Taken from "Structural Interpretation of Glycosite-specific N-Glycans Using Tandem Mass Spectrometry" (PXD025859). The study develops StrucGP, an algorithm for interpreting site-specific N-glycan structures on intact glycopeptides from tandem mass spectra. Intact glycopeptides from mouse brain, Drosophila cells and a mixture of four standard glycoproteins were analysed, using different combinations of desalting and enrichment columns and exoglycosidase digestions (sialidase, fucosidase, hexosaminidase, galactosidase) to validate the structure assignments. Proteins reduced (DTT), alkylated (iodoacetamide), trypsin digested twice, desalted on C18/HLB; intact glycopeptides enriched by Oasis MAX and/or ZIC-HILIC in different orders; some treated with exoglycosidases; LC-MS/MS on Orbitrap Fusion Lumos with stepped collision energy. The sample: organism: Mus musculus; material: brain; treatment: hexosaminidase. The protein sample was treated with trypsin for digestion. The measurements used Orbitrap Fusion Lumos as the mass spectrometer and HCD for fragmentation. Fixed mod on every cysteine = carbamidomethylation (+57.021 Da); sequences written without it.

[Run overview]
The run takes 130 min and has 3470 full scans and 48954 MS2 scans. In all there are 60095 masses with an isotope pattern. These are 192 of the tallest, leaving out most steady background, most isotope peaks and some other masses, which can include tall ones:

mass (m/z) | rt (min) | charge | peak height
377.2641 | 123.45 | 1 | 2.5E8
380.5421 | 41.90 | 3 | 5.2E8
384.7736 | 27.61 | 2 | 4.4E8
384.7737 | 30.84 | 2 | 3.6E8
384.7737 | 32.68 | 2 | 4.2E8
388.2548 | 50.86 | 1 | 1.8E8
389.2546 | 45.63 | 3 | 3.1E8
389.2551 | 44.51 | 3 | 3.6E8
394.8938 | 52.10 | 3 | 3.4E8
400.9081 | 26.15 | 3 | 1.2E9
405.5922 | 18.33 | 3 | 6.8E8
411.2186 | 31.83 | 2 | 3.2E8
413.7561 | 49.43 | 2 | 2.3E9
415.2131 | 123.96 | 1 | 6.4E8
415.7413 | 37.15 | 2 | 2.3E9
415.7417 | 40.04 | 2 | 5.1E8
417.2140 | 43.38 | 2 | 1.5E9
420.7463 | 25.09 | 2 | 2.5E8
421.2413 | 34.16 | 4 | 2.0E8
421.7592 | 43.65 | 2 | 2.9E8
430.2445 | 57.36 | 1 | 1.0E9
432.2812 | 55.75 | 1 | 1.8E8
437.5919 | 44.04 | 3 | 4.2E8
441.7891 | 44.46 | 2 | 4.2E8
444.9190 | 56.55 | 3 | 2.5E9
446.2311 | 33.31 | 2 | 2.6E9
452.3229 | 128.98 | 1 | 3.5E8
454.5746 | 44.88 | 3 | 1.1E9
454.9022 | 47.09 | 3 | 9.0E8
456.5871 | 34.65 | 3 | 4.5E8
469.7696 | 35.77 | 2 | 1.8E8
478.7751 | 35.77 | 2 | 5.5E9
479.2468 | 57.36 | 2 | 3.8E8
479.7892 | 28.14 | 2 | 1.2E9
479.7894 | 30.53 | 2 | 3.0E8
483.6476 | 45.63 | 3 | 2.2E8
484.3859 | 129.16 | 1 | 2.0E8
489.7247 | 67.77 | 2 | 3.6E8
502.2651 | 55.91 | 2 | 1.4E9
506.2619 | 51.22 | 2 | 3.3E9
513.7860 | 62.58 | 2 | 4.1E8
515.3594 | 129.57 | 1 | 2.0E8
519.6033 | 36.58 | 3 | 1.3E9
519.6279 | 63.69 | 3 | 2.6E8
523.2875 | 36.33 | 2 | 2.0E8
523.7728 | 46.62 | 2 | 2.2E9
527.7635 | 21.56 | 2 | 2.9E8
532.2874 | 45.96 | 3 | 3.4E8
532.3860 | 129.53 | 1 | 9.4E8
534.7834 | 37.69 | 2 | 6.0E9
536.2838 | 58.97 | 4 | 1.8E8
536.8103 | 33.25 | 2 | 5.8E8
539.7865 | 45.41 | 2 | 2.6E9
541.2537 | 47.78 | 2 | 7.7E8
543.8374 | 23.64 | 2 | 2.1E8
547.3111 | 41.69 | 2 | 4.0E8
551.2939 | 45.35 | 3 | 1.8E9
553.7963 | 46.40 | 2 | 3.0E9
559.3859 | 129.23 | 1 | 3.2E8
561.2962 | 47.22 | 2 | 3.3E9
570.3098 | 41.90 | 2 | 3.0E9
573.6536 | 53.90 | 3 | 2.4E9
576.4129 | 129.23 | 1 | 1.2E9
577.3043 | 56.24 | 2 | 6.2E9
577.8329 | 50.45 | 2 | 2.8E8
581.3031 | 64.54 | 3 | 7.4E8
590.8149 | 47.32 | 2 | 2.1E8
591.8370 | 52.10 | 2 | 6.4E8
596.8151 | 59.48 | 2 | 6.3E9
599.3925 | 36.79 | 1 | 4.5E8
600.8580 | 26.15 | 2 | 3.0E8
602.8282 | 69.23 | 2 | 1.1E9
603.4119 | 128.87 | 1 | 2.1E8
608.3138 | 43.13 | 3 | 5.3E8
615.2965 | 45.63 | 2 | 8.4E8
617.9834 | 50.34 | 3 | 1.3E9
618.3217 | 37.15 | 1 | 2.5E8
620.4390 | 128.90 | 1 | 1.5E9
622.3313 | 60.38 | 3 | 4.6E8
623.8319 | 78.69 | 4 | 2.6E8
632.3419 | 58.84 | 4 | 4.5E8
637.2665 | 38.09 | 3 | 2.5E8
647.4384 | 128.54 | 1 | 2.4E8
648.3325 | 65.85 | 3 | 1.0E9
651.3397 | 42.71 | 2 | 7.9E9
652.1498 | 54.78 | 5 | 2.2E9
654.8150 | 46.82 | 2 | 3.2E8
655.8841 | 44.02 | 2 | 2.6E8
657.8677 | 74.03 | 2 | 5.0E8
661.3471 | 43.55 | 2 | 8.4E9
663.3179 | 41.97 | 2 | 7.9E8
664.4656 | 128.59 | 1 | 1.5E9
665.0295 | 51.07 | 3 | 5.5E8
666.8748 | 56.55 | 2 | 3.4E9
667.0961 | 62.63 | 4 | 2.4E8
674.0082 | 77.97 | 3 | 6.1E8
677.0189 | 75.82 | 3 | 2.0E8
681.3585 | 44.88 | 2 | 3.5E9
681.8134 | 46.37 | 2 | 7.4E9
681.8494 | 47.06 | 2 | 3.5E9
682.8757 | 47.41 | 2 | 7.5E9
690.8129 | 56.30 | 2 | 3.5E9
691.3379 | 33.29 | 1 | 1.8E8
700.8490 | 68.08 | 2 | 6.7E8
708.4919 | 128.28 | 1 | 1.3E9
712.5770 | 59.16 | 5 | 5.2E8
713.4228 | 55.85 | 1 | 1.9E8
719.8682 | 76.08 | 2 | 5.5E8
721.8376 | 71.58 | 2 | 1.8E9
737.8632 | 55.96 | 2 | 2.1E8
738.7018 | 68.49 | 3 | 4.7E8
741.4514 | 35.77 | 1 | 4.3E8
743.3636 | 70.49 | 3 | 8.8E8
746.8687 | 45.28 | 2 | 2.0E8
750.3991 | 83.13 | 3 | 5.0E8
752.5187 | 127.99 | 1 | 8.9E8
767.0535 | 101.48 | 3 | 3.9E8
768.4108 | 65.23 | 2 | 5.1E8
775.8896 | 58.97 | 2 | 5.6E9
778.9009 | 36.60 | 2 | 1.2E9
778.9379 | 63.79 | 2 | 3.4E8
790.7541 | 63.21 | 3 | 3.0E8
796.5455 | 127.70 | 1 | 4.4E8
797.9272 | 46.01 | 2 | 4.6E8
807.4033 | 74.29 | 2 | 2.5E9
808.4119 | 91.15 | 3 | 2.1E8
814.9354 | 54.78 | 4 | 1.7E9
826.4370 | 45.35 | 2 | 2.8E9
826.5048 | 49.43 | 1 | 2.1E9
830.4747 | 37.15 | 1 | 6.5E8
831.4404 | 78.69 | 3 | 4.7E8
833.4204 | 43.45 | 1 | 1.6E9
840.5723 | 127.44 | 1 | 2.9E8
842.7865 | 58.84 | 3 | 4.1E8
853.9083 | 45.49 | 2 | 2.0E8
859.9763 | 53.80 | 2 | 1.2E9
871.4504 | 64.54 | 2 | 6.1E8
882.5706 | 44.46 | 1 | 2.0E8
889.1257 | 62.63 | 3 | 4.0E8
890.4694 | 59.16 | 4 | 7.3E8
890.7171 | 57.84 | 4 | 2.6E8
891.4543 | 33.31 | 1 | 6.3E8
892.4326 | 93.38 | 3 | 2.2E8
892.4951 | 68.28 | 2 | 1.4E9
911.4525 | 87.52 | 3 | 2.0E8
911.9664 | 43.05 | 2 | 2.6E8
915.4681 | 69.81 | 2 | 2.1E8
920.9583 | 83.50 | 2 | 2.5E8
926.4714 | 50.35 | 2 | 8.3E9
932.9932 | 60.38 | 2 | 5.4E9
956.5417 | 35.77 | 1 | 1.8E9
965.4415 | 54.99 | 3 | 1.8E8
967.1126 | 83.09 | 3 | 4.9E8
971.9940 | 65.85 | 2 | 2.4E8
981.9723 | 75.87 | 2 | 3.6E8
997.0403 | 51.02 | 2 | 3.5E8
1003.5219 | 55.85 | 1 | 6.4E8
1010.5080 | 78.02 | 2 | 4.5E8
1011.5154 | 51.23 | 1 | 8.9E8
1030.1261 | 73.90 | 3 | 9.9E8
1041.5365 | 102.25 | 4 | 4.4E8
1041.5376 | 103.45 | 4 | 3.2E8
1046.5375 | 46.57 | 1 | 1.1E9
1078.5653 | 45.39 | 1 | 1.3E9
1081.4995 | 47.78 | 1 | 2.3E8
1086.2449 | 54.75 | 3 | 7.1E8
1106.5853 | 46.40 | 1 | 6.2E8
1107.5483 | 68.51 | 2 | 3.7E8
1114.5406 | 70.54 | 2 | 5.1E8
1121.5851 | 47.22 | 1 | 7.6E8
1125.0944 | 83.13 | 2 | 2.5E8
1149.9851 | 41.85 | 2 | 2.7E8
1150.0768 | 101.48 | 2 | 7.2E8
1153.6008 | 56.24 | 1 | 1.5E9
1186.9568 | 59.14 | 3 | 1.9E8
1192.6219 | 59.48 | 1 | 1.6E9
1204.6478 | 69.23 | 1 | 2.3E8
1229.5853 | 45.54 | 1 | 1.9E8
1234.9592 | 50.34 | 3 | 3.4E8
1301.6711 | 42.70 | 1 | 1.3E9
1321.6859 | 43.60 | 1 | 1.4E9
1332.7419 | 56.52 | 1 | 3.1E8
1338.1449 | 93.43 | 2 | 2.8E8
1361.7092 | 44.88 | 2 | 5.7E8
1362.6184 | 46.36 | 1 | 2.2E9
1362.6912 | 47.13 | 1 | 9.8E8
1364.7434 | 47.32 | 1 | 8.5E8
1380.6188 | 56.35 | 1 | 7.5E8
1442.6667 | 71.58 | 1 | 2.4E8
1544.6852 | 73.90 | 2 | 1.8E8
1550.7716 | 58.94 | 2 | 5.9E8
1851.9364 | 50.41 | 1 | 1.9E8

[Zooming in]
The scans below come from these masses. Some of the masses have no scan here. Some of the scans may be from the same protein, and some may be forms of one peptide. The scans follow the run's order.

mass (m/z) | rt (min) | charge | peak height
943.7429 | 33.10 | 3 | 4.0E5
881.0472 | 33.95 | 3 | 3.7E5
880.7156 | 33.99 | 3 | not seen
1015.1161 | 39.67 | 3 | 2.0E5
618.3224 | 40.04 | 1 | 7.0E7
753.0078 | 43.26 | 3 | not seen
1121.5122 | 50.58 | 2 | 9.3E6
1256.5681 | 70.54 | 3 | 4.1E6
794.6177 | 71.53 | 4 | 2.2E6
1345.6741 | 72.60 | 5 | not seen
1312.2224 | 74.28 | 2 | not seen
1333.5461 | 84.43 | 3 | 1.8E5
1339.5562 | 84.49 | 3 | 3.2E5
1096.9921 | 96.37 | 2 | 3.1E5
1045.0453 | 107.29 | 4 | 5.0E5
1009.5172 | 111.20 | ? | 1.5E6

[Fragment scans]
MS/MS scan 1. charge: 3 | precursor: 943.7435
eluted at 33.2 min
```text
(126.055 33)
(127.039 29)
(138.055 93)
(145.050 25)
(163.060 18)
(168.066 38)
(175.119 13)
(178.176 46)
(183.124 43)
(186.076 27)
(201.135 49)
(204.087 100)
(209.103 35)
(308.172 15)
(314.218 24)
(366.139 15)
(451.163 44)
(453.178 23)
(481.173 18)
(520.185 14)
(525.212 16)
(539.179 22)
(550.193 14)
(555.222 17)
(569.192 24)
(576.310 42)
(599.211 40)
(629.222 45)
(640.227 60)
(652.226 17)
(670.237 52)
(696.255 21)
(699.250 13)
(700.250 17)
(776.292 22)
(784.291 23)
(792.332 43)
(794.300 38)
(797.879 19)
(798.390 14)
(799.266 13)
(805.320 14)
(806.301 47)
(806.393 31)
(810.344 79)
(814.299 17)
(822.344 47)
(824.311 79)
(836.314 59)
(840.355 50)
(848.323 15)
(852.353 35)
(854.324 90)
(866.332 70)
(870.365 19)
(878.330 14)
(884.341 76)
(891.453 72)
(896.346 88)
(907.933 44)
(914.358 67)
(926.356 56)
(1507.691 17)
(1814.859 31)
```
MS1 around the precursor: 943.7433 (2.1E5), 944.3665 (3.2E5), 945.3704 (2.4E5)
Ion assignments: 204.087 HexNAc oxonium; 138.055 HexNAc fragment oxonium; 907.933 Y1++; 168.066 HexNAc-2H2O oxonium; 209.103 b2; 1814.859 Y1; 806.393 Y0++; 186.076 HexNAc-H2O oxonium; 366.139 HexHexNAc oxonium; 308.172 b3; 175.119 y1
Candidate sequences:
1) HAVYWN[Glycan:HexNAc2Hex5]SSNQHLR selected as M+1 - 0.90

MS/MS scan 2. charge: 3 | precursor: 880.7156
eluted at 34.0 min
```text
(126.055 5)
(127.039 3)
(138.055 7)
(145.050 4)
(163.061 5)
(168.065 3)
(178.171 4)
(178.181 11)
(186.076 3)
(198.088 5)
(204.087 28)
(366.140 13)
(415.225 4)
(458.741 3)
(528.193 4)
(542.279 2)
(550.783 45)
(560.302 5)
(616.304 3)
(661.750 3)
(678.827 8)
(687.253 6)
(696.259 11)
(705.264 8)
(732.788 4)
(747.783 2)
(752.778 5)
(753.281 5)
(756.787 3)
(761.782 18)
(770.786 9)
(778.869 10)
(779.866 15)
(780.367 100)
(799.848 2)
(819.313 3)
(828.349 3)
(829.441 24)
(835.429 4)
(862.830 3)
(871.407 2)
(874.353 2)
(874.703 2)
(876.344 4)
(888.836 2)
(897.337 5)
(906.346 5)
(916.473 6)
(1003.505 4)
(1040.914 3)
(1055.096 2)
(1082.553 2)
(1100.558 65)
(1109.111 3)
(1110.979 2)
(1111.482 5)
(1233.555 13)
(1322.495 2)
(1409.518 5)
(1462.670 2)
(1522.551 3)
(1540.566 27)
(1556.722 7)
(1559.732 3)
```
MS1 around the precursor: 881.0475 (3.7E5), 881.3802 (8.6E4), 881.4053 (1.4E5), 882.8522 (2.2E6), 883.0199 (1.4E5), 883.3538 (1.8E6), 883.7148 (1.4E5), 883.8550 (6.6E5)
Ion assignments: 1100.558 y12; 550.783 y12++; 1540.566 b15; 829.441 y9; 761.782 b15-H2O++; 696.259 b14-H2O++; 770.786 b15++; 705.264 b14++; 916.473 y10; 906.346 b18++; 897.337 b18-H2O++; 560.302 y6; 1409.518 b14; 1111.482 y22++ 13C; 1003.505 y11; 415.225 y9++; 616.304 y13++; 661.750 b13++; 819.313 b16++; 458.741 y10++; 862.830 b17++; 1040.914 b21++; 1522.551 b15-H2O; 1082.553 y12-H2O; 1110.979 y22++; 874.703 parent-H2O+++; 1322.495 b13
Candidate sequences:
1) SSSSASQSN[Deamidated]HSCTSMPSSPATPASGTK - 0.60
2) SSSSASQ[Deamidated]SNHSCTSMPSSPATPASGTK - 0.25
Localization is not certain.

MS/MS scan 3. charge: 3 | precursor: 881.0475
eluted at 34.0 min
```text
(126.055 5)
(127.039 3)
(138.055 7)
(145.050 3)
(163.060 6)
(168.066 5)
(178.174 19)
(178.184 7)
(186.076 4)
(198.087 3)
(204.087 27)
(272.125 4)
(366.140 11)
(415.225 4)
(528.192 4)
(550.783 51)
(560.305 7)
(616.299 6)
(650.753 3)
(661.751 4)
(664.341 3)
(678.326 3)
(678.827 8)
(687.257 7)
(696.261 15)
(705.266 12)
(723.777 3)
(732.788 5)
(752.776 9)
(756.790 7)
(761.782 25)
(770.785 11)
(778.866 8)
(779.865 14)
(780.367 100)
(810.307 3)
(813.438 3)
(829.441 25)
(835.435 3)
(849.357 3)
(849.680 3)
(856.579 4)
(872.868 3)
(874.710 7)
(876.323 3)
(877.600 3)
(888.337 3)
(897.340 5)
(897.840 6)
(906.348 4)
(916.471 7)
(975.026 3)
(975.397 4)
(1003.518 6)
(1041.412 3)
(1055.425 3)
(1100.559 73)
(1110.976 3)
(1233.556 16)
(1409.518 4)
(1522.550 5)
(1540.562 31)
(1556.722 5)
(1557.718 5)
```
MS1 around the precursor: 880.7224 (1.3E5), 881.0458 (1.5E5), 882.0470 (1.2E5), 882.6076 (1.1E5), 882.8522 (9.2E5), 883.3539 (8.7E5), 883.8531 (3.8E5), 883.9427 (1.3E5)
Ion assignments: 1100.559 y12; 550.783 y12++; 1540.562 b15; 761.782 b15-H2O++; 829.441 y9; 696.261 b14-H2O++; 705.266 b14++; 770.785 b15++; 560.305 y6; 916.471 y10; 874.710 parent-H2O+++; 897.840 b18-NH3++; 616.299 y13++; 1522.550 b15-H2O; 897.340 b18-H2O++; 415.225 y9++; 272.125 internal-PSS; 1409.518 b14; 906.348 b18++; 661.751 b13++; 1110.976 y22++; 810.307 b16-H2O++
Candidate sequences:
1) SSSSASQSN[Deamidated]HSCTSMPSSPATPASGTK selected as M+1 - 0.65
2) SSSSASQ[Deamidated]SNHSCTSMPSSPATPASGTK selected as M+1 - 0.15

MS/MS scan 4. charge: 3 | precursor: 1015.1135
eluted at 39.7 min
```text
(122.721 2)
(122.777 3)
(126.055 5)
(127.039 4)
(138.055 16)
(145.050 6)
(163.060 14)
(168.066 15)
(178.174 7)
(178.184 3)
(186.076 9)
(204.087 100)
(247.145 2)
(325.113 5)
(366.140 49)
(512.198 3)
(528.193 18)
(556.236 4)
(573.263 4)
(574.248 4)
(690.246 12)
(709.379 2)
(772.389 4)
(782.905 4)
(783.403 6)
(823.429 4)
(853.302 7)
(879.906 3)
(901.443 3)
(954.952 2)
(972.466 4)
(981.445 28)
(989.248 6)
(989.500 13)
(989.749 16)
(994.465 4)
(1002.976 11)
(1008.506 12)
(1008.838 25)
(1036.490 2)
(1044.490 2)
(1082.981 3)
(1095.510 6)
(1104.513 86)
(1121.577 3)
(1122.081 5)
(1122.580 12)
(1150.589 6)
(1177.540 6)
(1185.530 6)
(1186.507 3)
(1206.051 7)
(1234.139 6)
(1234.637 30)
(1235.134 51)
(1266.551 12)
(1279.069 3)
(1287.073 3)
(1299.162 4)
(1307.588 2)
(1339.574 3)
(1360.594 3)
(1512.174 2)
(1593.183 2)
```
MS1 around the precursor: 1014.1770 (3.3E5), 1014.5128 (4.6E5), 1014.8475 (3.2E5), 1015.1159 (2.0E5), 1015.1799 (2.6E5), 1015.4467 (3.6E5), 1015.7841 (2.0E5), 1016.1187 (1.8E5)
Ion assignments: no ion series assigned
Candidate sequences: no peptide assigned

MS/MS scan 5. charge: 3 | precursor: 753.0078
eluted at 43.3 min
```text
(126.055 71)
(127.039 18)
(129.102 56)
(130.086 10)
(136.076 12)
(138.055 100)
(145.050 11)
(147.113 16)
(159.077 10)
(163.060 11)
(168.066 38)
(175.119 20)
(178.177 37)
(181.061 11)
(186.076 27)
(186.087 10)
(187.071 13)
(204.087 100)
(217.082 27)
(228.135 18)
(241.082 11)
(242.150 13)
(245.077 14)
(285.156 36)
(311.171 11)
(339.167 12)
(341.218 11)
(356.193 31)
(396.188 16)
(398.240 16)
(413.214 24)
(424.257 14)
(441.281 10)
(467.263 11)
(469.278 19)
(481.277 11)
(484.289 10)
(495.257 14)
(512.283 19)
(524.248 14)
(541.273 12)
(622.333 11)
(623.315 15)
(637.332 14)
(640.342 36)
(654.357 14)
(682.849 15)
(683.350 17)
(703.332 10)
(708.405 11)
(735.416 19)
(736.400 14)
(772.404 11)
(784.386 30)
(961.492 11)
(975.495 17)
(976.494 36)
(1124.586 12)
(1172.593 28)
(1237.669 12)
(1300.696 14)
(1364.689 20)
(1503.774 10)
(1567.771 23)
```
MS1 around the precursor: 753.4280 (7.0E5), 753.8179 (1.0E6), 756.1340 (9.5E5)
Ion assignments: 138.055 HexNAc fragment oxonium; 204.087 HexNAc oxonium; 129.102 y1-H2O; 168.066 HexNAc-2H2O oxonium; 784.386 Y1++; 186.076 HexNAc-H2O oxonium; 1567.771 Y1; 1364.689 Y0; 683.350 Y0++ 13C; 147.113 y1; 623.315 y10-H2O++; 682.849 Y0++; 136.076 Imm-Y; 772.404 y6; 708.405 y6-CH4SO; 130.086 y1-NH3
Candidate sequences:
1) TN[Glycan:HexNAc2Hex3]YTLHVIEM[Oxidation]K - 0.90

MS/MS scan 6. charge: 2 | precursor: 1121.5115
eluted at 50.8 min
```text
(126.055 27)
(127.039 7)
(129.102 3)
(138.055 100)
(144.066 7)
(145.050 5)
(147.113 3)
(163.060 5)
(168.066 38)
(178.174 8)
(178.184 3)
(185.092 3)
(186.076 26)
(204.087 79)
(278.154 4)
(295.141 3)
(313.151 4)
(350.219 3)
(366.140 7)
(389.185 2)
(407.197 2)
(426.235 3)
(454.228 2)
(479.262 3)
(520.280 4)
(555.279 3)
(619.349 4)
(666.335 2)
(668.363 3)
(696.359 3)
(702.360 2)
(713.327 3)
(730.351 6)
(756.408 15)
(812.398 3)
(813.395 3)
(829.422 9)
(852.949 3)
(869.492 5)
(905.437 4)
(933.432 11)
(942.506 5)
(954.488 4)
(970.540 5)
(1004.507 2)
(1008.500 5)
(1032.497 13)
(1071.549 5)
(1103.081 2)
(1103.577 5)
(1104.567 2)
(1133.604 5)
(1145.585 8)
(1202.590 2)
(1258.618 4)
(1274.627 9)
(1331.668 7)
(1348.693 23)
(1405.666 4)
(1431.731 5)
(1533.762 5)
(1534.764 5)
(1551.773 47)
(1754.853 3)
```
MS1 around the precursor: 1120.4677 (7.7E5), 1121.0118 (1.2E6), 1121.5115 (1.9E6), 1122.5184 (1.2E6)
Ion assignments: 138.055 HexNAc fragment oxonium; 204.087 HexNAc oxonium; 1551.773 Y1; 168.066 HexNAc-2H2O oxonium; 186.076 HexNAc-H2O oxonium; 1348.693 Y0; 756.408 y6; 829.422 b7; 144.066 HexNAc fragment oxonium; 366.140 HexHexNAc oxonium; 730.351 b6; 869.492 y7; 942.506 b8; 1133.604 y9; 1071.549 b9; 970.540 y8; 278.154 y2; 619.349 y5; 520.280 y4; 1754.853 Y2; 147.113 y1; 713.327 b6-NH3; 350.219 internal-LHV; 129.102 y1-H2O; 813.395 b7-NH3 13C; 812.398 b7-NH3; 479.262 internal-HVIE; 407.197 y3; 702.360 a6; 1202.590 b10; 389.185 y3-H2O
Candidate sequences:
1) TN[Glycan:HexNAc2Hex3]YTLHVIEMK selected as M+1 - 0.90

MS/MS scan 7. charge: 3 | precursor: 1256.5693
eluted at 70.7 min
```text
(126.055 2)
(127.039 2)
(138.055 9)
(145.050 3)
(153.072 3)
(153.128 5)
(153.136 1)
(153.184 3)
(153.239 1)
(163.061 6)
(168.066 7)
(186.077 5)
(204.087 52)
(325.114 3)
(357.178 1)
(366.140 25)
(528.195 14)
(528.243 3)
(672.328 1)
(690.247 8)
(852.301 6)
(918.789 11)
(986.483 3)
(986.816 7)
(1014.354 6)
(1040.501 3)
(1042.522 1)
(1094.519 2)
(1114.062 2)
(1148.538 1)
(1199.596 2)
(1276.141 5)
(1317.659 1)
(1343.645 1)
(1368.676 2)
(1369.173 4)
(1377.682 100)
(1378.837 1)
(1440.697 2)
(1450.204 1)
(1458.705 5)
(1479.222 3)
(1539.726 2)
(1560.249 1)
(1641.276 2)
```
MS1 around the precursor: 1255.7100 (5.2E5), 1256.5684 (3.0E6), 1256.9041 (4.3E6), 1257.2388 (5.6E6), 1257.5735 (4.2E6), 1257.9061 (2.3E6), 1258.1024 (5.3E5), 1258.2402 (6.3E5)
Ion assignments: no ion series assigned
Candidate sequences: unknown

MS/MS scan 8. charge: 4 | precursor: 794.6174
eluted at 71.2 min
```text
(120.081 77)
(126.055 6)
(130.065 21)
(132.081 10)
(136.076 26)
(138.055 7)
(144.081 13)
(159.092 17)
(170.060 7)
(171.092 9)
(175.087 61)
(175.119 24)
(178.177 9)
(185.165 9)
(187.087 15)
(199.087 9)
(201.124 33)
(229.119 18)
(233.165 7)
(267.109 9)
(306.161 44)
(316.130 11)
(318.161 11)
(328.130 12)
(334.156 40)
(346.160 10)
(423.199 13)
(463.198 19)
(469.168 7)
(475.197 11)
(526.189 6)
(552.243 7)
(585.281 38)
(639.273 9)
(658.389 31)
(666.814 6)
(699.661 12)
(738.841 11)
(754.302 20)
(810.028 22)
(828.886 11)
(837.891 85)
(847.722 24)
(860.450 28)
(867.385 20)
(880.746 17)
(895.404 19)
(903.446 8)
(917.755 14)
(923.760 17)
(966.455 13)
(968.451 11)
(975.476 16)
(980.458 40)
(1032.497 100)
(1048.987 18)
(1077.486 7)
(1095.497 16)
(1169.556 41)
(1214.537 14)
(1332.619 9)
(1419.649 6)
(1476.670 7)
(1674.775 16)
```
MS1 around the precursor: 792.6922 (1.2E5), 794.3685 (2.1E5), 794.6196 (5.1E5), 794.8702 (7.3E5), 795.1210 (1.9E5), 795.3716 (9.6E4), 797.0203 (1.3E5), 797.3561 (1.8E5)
Ion assignments: no ion series assigned
Candidate sequences: none found

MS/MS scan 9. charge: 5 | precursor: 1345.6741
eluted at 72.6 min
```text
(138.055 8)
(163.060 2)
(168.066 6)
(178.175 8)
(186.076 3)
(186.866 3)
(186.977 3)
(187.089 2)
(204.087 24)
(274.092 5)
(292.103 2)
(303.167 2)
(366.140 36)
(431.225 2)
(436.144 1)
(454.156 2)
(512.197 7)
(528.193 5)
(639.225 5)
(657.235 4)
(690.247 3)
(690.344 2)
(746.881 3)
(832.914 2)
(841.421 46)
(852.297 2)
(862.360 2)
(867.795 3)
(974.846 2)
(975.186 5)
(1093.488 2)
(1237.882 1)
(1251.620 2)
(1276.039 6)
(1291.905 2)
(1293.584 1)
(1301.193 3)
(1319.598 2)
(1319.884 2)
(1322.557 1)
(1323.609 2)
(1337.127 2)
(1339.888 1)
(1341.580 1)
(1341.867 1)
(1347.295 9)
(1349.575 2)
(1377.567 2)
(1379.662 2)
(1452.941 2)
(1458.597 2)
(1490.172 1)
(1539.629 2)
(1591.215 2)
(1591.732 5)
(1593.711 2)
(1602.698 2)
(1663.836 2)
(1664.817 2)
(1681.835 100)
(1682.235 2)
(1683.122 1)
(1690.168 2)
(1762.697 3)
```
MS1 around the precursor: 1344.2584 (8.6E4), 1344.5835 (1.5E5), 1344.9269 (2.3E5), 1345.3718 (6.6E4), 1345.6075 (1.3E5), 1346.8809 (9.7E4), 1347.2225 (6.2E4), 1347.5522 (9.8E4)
Ion assignments: no ion series assigned
Candidate sequences: no reliable match

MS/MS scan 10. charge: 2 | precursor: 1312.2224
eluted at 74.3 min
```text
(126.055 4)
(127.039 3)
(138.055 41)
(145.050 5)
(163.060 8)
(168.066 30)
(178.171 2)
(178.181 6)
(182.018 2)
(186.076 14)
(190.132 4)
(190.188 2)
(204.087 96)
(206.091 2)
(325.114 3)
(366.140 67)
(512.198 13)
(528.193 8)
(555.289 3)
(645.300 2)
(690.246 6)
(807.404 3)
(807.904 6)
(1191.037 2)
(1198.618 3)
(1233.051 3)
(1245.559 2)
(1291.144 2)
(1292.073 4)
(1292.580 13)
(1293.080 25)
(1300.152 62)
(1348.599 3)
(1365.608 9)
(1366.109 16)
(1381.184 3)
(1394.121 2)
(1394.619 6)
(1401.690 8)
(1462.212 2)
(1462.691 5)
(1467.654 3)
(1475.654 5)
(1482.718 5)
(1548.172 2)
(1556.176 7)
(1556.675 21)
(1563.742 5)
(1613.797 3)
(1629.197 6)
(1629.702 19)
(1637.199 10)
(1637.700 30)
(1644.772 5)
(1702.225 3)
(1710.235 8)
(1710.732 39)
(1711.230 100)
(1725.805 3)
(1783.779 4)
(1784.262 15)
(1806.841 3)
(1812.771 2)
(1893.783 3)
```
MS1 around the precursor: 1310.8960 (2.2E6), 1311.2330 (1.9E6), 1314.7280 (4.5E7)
Ion assignments: no ion series assigned
Candidate sequences: no peptide assigned

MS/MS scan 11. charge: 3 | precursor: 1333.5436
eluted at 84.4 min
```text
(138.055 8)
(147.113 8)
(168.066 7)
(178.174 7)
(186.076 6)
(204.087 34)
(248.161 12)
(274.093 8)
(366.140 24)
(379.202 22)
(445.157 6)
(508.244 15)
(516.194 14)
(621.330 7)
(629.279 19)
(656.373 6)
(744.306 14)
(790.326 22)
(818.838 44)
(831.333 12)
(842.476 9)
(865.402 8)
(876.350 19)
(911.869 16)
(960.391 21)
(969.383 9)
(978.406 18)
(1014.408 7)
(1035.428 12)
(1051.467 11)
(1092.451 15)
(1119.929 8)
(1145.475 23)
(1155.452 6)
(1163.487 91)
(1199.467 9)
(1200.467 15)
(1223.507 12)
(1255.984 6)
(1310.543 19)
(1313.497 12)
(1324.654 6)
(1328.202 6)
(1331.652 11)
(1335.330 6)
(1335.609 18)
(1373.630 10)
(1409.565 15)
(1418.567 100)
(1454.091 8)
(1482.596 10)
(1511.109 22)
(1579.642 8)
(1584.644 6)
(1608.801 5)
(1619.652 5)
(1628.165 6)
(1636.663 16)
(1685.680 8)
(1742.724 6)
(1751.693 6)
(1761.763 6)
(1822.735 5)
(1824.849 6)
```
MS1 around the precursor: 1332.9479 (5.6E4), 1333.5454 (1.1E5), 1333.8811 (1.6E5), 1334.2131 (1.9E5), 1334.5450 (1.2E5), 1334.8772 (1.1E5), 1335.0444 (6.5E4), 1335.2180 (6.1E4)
Ion assignments: 1418.567 y28++; 1163.487 b12; 818.838 y16++; 1145.475 b12-H2O; 379.202 y3; 1511.109 y31++; 790.326 y15++; 960.391 b9-H2O; 1310.543 y12; 629.279 b6; 876.350 y17++; 978.406 b9; 911.869 y18++; 1636.663 y16; 508.244 y4; 1409.565 y28-H2O++; 1092.451 b11; 516.194 b5; 744.306 b7; 831.333 b8; 1223.507 y11; 248.161 y2; 1035.428 b10; 1313.497 y26++; 1051.467 y9; 1373.630 b14; 1482.596 y14; 969.383 y19++; 865.402 y7; 147.113 y1; 1119.929 y22++; 1454.091 y29++; 1579.642 y15; 1685.680 y34++; 621.330 y5; 445.157 b4; 1255.984 y25++; 1751.693 y17; 1584.644 y32++; 1155.452 y23++; 1628.165 y33++; 1619.652 y16-NH3; 1822.735 y18
Candidate sequences:
1) DAEEALDSFGGAPLDNSADDADADGPGDSGDGEDELEMTK - 0.99

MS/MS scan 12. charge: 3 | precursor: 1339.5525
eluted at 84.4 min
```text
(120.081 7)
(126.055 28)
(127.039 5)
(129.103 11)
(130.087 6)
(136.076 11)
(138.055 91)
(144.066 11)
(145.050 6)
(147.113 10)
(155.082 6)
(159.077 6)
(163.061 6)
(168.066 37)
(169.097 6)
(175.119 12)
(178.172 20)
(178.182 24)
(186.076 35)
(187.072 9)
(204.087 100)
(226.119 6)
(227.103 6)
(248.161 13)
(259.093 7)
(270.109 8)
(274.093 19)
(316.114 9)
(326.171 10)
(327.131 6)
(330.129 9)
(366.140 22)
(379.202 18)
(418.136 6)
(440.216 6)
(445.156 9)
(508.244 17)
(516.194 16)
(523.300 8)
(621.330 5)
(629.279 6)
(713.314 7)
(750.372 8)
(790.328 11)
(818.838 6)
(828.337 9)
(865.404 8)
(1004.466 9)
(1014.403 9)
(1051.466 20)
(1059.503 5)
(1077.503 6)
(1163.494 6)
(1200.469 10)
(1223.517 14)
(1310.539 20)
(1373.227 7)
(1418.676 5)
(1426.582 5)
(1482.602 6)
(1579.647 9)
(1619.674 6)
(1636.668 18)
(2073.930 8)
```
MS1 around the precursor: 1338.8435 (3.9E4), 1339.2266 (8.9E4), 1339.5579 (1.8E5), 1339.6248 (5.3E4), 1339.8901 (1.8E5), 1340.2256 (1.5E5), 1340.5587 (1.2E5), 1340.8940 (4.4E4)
Ion assignments: 1051.466 y9; 1310.539 y12; 379.202 y3; 1636.668 y16; 508.244 y4; 516.194 b5; 1223.517 y11; 248.161 y2; 129.103 y1-H2O; 790.328 y15++; 147.113 y1; 445.156 b4; 1579.647 y15; 330.129 internal-AEE; 187.072 b2; 316.114 b3; 750.372 y6; 865.404 y7; 270.109 internal-DGP; 120.081 Imm-F; 130.087 y1-NH3; 1482.602 y14; 818.838 y16++; 327.131 internal-DGPG; 159.077 a2; 629.279 b6; 1163.494 b12; 621.330 y5
Candidate sequences:
1) DAEEALDSFGGAP[Oxidation]LDNSADDADADGPGDSGDGEDELEMTK selected as M+2 - 0.90

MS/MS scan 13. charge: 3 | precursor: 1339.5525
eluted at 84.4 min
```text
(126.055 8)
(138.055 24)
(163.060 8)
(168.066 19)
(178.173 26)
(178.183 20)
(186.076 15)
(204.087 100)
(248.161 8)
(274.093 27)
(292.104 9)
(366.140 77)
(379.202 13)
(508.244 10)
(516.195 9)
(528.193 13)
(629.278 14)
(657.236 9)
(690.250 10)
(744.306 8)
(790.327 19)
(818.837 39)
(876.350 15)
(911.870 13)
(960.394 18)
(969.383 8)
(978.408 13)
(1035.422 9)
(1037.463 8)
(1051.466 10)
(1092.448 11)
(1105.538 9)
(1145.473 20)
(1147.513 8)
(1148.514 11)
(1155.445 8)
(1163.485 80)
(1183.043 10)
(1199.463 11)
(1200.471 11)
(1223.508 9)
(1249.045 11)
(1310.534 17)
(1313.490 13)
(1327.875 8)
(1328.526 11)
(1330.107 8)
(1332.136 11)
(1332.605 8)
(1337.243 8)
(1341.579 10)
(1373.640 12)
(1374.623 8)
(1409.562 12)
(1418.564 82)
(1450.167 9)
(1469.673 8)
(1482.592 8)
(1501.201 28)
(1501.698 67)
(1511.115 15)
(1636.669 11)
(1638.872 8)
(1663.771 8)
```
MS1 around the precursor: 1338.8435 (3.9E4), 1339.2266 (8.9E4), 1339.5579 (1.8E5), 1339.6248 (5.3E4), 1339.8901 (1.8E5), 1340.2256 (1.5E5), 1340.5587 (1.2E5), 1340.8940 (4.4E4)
Ion assignments: 1163.485 b12; 818.837 y16++; 1145.473 b12-H2O; 790.327 y15++; 960.394 b9-H2O; 1310.534 y12; 876.350 y17++; 629.278 b6; 379.202 y3; 978.408 b9; 1313.490 y26++; 911.870 y18++; 1092.448 b11; 1636.669 y16; 508.244 y4; 1051.466 y9; 1035.422 b10; 1223.508 y11; 516.195 b5; 744.306 b7; 1155.445 y23++; 248.161 y2; 969.383 y19++; 1482.592 y14
Candidate sequences:
1) DAEEALDSFGGAP[Oxidation]LDNSADDADADGPGDSGDGEDELEMTK selected as M+2 - 0.98

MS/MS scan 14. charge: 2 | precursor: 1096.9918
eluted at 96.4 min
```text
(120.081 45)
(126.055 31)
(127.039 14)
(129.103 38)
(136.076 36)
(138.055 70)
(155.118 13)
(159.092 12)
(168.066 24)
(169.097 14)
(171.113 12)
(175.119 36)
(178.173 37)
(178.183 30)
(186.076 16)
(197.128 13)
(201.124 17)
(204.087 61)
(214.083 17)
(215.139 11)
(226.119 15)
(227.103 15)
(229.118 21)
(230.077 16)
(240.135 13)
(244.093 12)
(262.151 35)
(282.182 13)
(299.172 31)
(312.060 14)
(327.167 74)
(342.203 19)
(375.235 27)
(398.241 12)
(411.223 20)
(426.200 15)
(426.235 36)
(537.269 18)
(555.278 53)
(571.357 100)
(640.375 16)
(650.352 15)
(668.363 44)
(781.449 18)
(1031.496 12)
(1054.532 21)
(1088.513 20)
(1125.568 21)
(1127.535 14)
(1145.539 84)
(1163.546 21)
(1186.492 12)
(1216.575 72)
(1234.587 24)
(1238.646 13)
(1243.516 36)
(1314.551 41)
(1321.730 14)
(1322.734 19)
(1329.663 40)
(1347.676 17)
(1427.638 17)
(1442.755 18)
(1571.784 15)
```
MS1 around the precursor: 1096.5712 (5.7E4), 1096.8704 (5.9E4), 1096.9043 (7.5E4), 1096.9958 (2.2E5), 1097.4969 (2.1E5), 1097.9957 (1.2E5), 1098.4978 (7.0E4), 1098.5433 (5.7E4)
Ion assignments: 571.357 y5; 1145.539 y12-H3PO4; 327.167 b4-H3PO4; 1216.575 y13-H3PO4; 555.278 b6-H3PO4; 668.363 b7-H3PO4; 1314.551 y13; 1329.663 y14-H3PO4; 426.235 b5-H3PO4; 1243.516 y12; 175.119 y1; 262.151 y2; 299.172 internal-LAGG; 375.235 y3; 229.118 internal-VE; 1088.513 y11-H3PO4; 342.203 internal-IVE; 781.449 b8-H3PO4; 1442.755 y15-H3PO4; 1427.638 y14; 201.124 internal-LS; 214.083 b3-H3PO4; 640.375 y6-H3PO4; 1571.784 y16-H3PO4; 312.060 b3; 197.128 internal-PV; 1031.496 y10-H3PO4; 1186.492 y11
Candidate sequences:
1) SGS[Phospho]IVELLAGGGSSCS[Phospho]PVLSR - 0.65
2) S[Phospho]GSIVELLAGGGSSCS[Phospho]PVLSR - 0.25
Localization is not certain.

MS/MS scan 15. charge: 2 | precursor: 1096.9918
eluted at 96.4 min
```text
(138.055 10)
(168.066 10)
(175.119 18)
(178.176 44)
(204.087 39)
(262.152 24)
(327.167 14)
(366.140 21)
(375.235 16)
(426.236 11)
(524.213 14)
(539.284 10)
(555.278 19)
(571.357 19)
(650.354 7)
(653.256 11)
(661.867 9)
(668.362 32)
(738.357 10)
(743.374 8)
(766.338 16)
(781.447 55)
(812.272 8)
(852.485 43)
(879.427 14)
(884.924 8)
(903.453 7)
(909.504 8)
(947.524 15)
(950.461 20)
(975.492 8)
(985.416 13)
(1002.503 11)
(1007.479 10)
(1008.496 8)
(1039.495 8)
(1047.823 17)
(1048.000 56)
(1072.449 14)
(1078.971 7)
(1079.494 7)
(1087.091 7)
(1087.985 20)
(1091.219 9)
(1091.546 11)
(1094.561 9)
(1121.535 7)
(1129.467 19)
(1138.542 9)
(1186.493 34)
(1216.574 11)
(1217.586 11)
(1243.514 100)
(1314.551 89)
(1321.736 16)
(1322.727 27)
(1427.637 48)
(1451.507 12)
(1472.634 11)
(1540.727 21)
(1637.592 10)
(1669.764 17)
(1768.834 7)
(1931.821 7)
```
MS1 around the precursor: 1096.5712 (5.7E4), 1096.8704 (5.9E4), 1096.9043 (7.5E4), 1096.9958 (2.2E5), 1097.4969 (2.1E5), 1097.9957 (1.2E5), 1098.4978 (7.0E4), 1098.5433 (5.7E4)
Ion assignments: 1243.514 y12; 1314.551 y13; 1048.000 parent-H3PO4++; 781.447 b8-H3PO4; 1427.637 y14; 852.485 b9-H3PO4; 1186.493 y11; 668.362 b7-H3PO4; 262.152 y2; 1540.727 y15; 1087.985 parent-H2O++; 950.461 b9; 1129.467 y10; 571.357 y5; 555.278 b6-H3PO4; 175.119 y1; 1669.764 y16; 375.235 y3; 766.338 b7; 327.167 b4-H3PO4; 879.427 b8; 524.213 b5; 1072.449 y9; 985.416 y8; 653.256 b6; 426.236 b5-H3PO4; 1217.586 y13-H3PO4 13C; 1216.574 y13-H3PO4; 1007.479 b10; 738.357 y6; 909.504 b10-H3PO4; 884.924 y17++; 1121.535 b12; 1931.821 b19; 1768.834 y17
Candidate sequences:
1) S[Phospho]GSIVELLAGGGSSCS[Phospho]PVLSR - 0.40
2) S[Phospho]GSIVELIAGGGSSCS[Phospho]PVLSR - 0.40
3) SGS[Phospho]IVELLAGGGSSCS[Phospho]PVLSR - 0.15

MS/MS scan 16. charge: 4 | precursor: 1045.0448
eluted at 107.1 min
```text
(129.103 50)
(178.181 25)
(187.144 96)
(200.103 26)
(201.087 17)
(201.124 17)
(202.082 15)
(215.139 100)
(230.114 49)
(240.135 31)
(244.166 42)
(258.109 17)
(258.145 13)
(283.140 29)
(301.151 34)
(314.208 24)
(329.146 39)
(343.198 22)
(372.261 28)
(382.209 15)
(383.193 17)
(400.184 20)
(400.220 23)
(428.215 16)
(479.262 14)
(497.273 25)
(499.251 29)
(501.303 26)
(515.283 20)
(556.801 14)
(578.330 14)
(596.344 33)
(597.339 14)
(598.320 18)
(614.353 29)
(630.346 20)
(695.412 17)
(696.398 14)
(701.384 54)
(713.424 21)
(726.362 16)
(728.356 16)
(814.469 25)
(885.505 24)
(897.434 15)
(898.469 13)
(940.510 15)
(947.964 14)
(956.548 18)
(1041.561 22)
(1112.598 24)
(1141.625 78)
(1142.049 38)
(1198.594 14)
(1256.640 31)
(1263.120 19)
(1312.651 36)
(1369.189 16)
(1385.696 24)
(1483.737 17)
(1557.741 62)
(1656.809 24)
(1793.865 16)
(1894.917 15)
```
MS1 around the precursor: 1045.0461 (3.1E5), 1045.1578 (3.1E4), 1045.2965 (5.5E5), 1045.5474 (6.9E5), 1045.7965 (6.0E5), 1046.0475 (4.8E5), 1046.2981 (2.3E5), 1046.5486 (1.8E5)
Ion assignments: no ion series assigned
Candidate sequences: unassigned

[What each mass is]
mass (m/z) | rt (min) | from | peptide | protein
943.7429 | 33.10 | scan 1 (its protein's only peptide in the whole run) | HAVYWN[Glycan:HexNAc2Hex5]SSNQHLR selected as M+1 | Efna3 (rests on one peptide)
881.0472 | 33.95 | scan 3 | SSSSASQSN[Deamidated]HSCTSMPSSPATPASGTK selected as M+1 (uncertain) | Macf1
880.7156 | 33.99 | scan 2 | SSSSASQSN[Deamidated]HSCTSMPSSPATPASGTK (site uncertain) | Macf1
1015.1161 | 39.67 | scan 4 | unknown | -
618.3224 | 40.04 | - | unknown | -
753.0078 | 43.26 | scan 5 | TN[Glycan:HexNAc2Hex3]YTLHVIEM[Oxidation]K | Gria1
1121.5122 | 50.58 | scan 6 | TN[Glycan:HexNAc2Hex3]YTLHVIEMK selected as M+1 | Gria1
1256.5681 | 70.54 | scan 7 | unknown | -
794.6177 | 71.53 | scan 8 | unknown | -
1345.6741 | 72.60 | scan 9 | unknown | -
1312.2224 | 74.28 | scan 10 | unknown | -
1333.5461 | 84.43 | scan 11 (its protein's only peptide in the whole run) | DAEEALDSFGGAPLDNSADDADADGPGDSGDGEDELEMTK | Kcnc1 (rests on one peptide)
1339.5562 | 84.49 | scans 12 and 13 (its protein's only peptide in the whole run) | DAEEALDSFGGAP[Oxidation]LDNSADDADADGPGDSGDGEDELEMTK selected as M+2 | Kcnc1 (rests on one peptide)
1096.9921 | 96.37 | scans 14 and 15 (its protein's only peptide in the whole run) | SGS[Phospho]IVELLAGGGSSCS[Phospho]PVLSR (site uncertain) | Htt (rests on one peptide)
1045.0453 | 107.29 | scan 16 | unknown | -
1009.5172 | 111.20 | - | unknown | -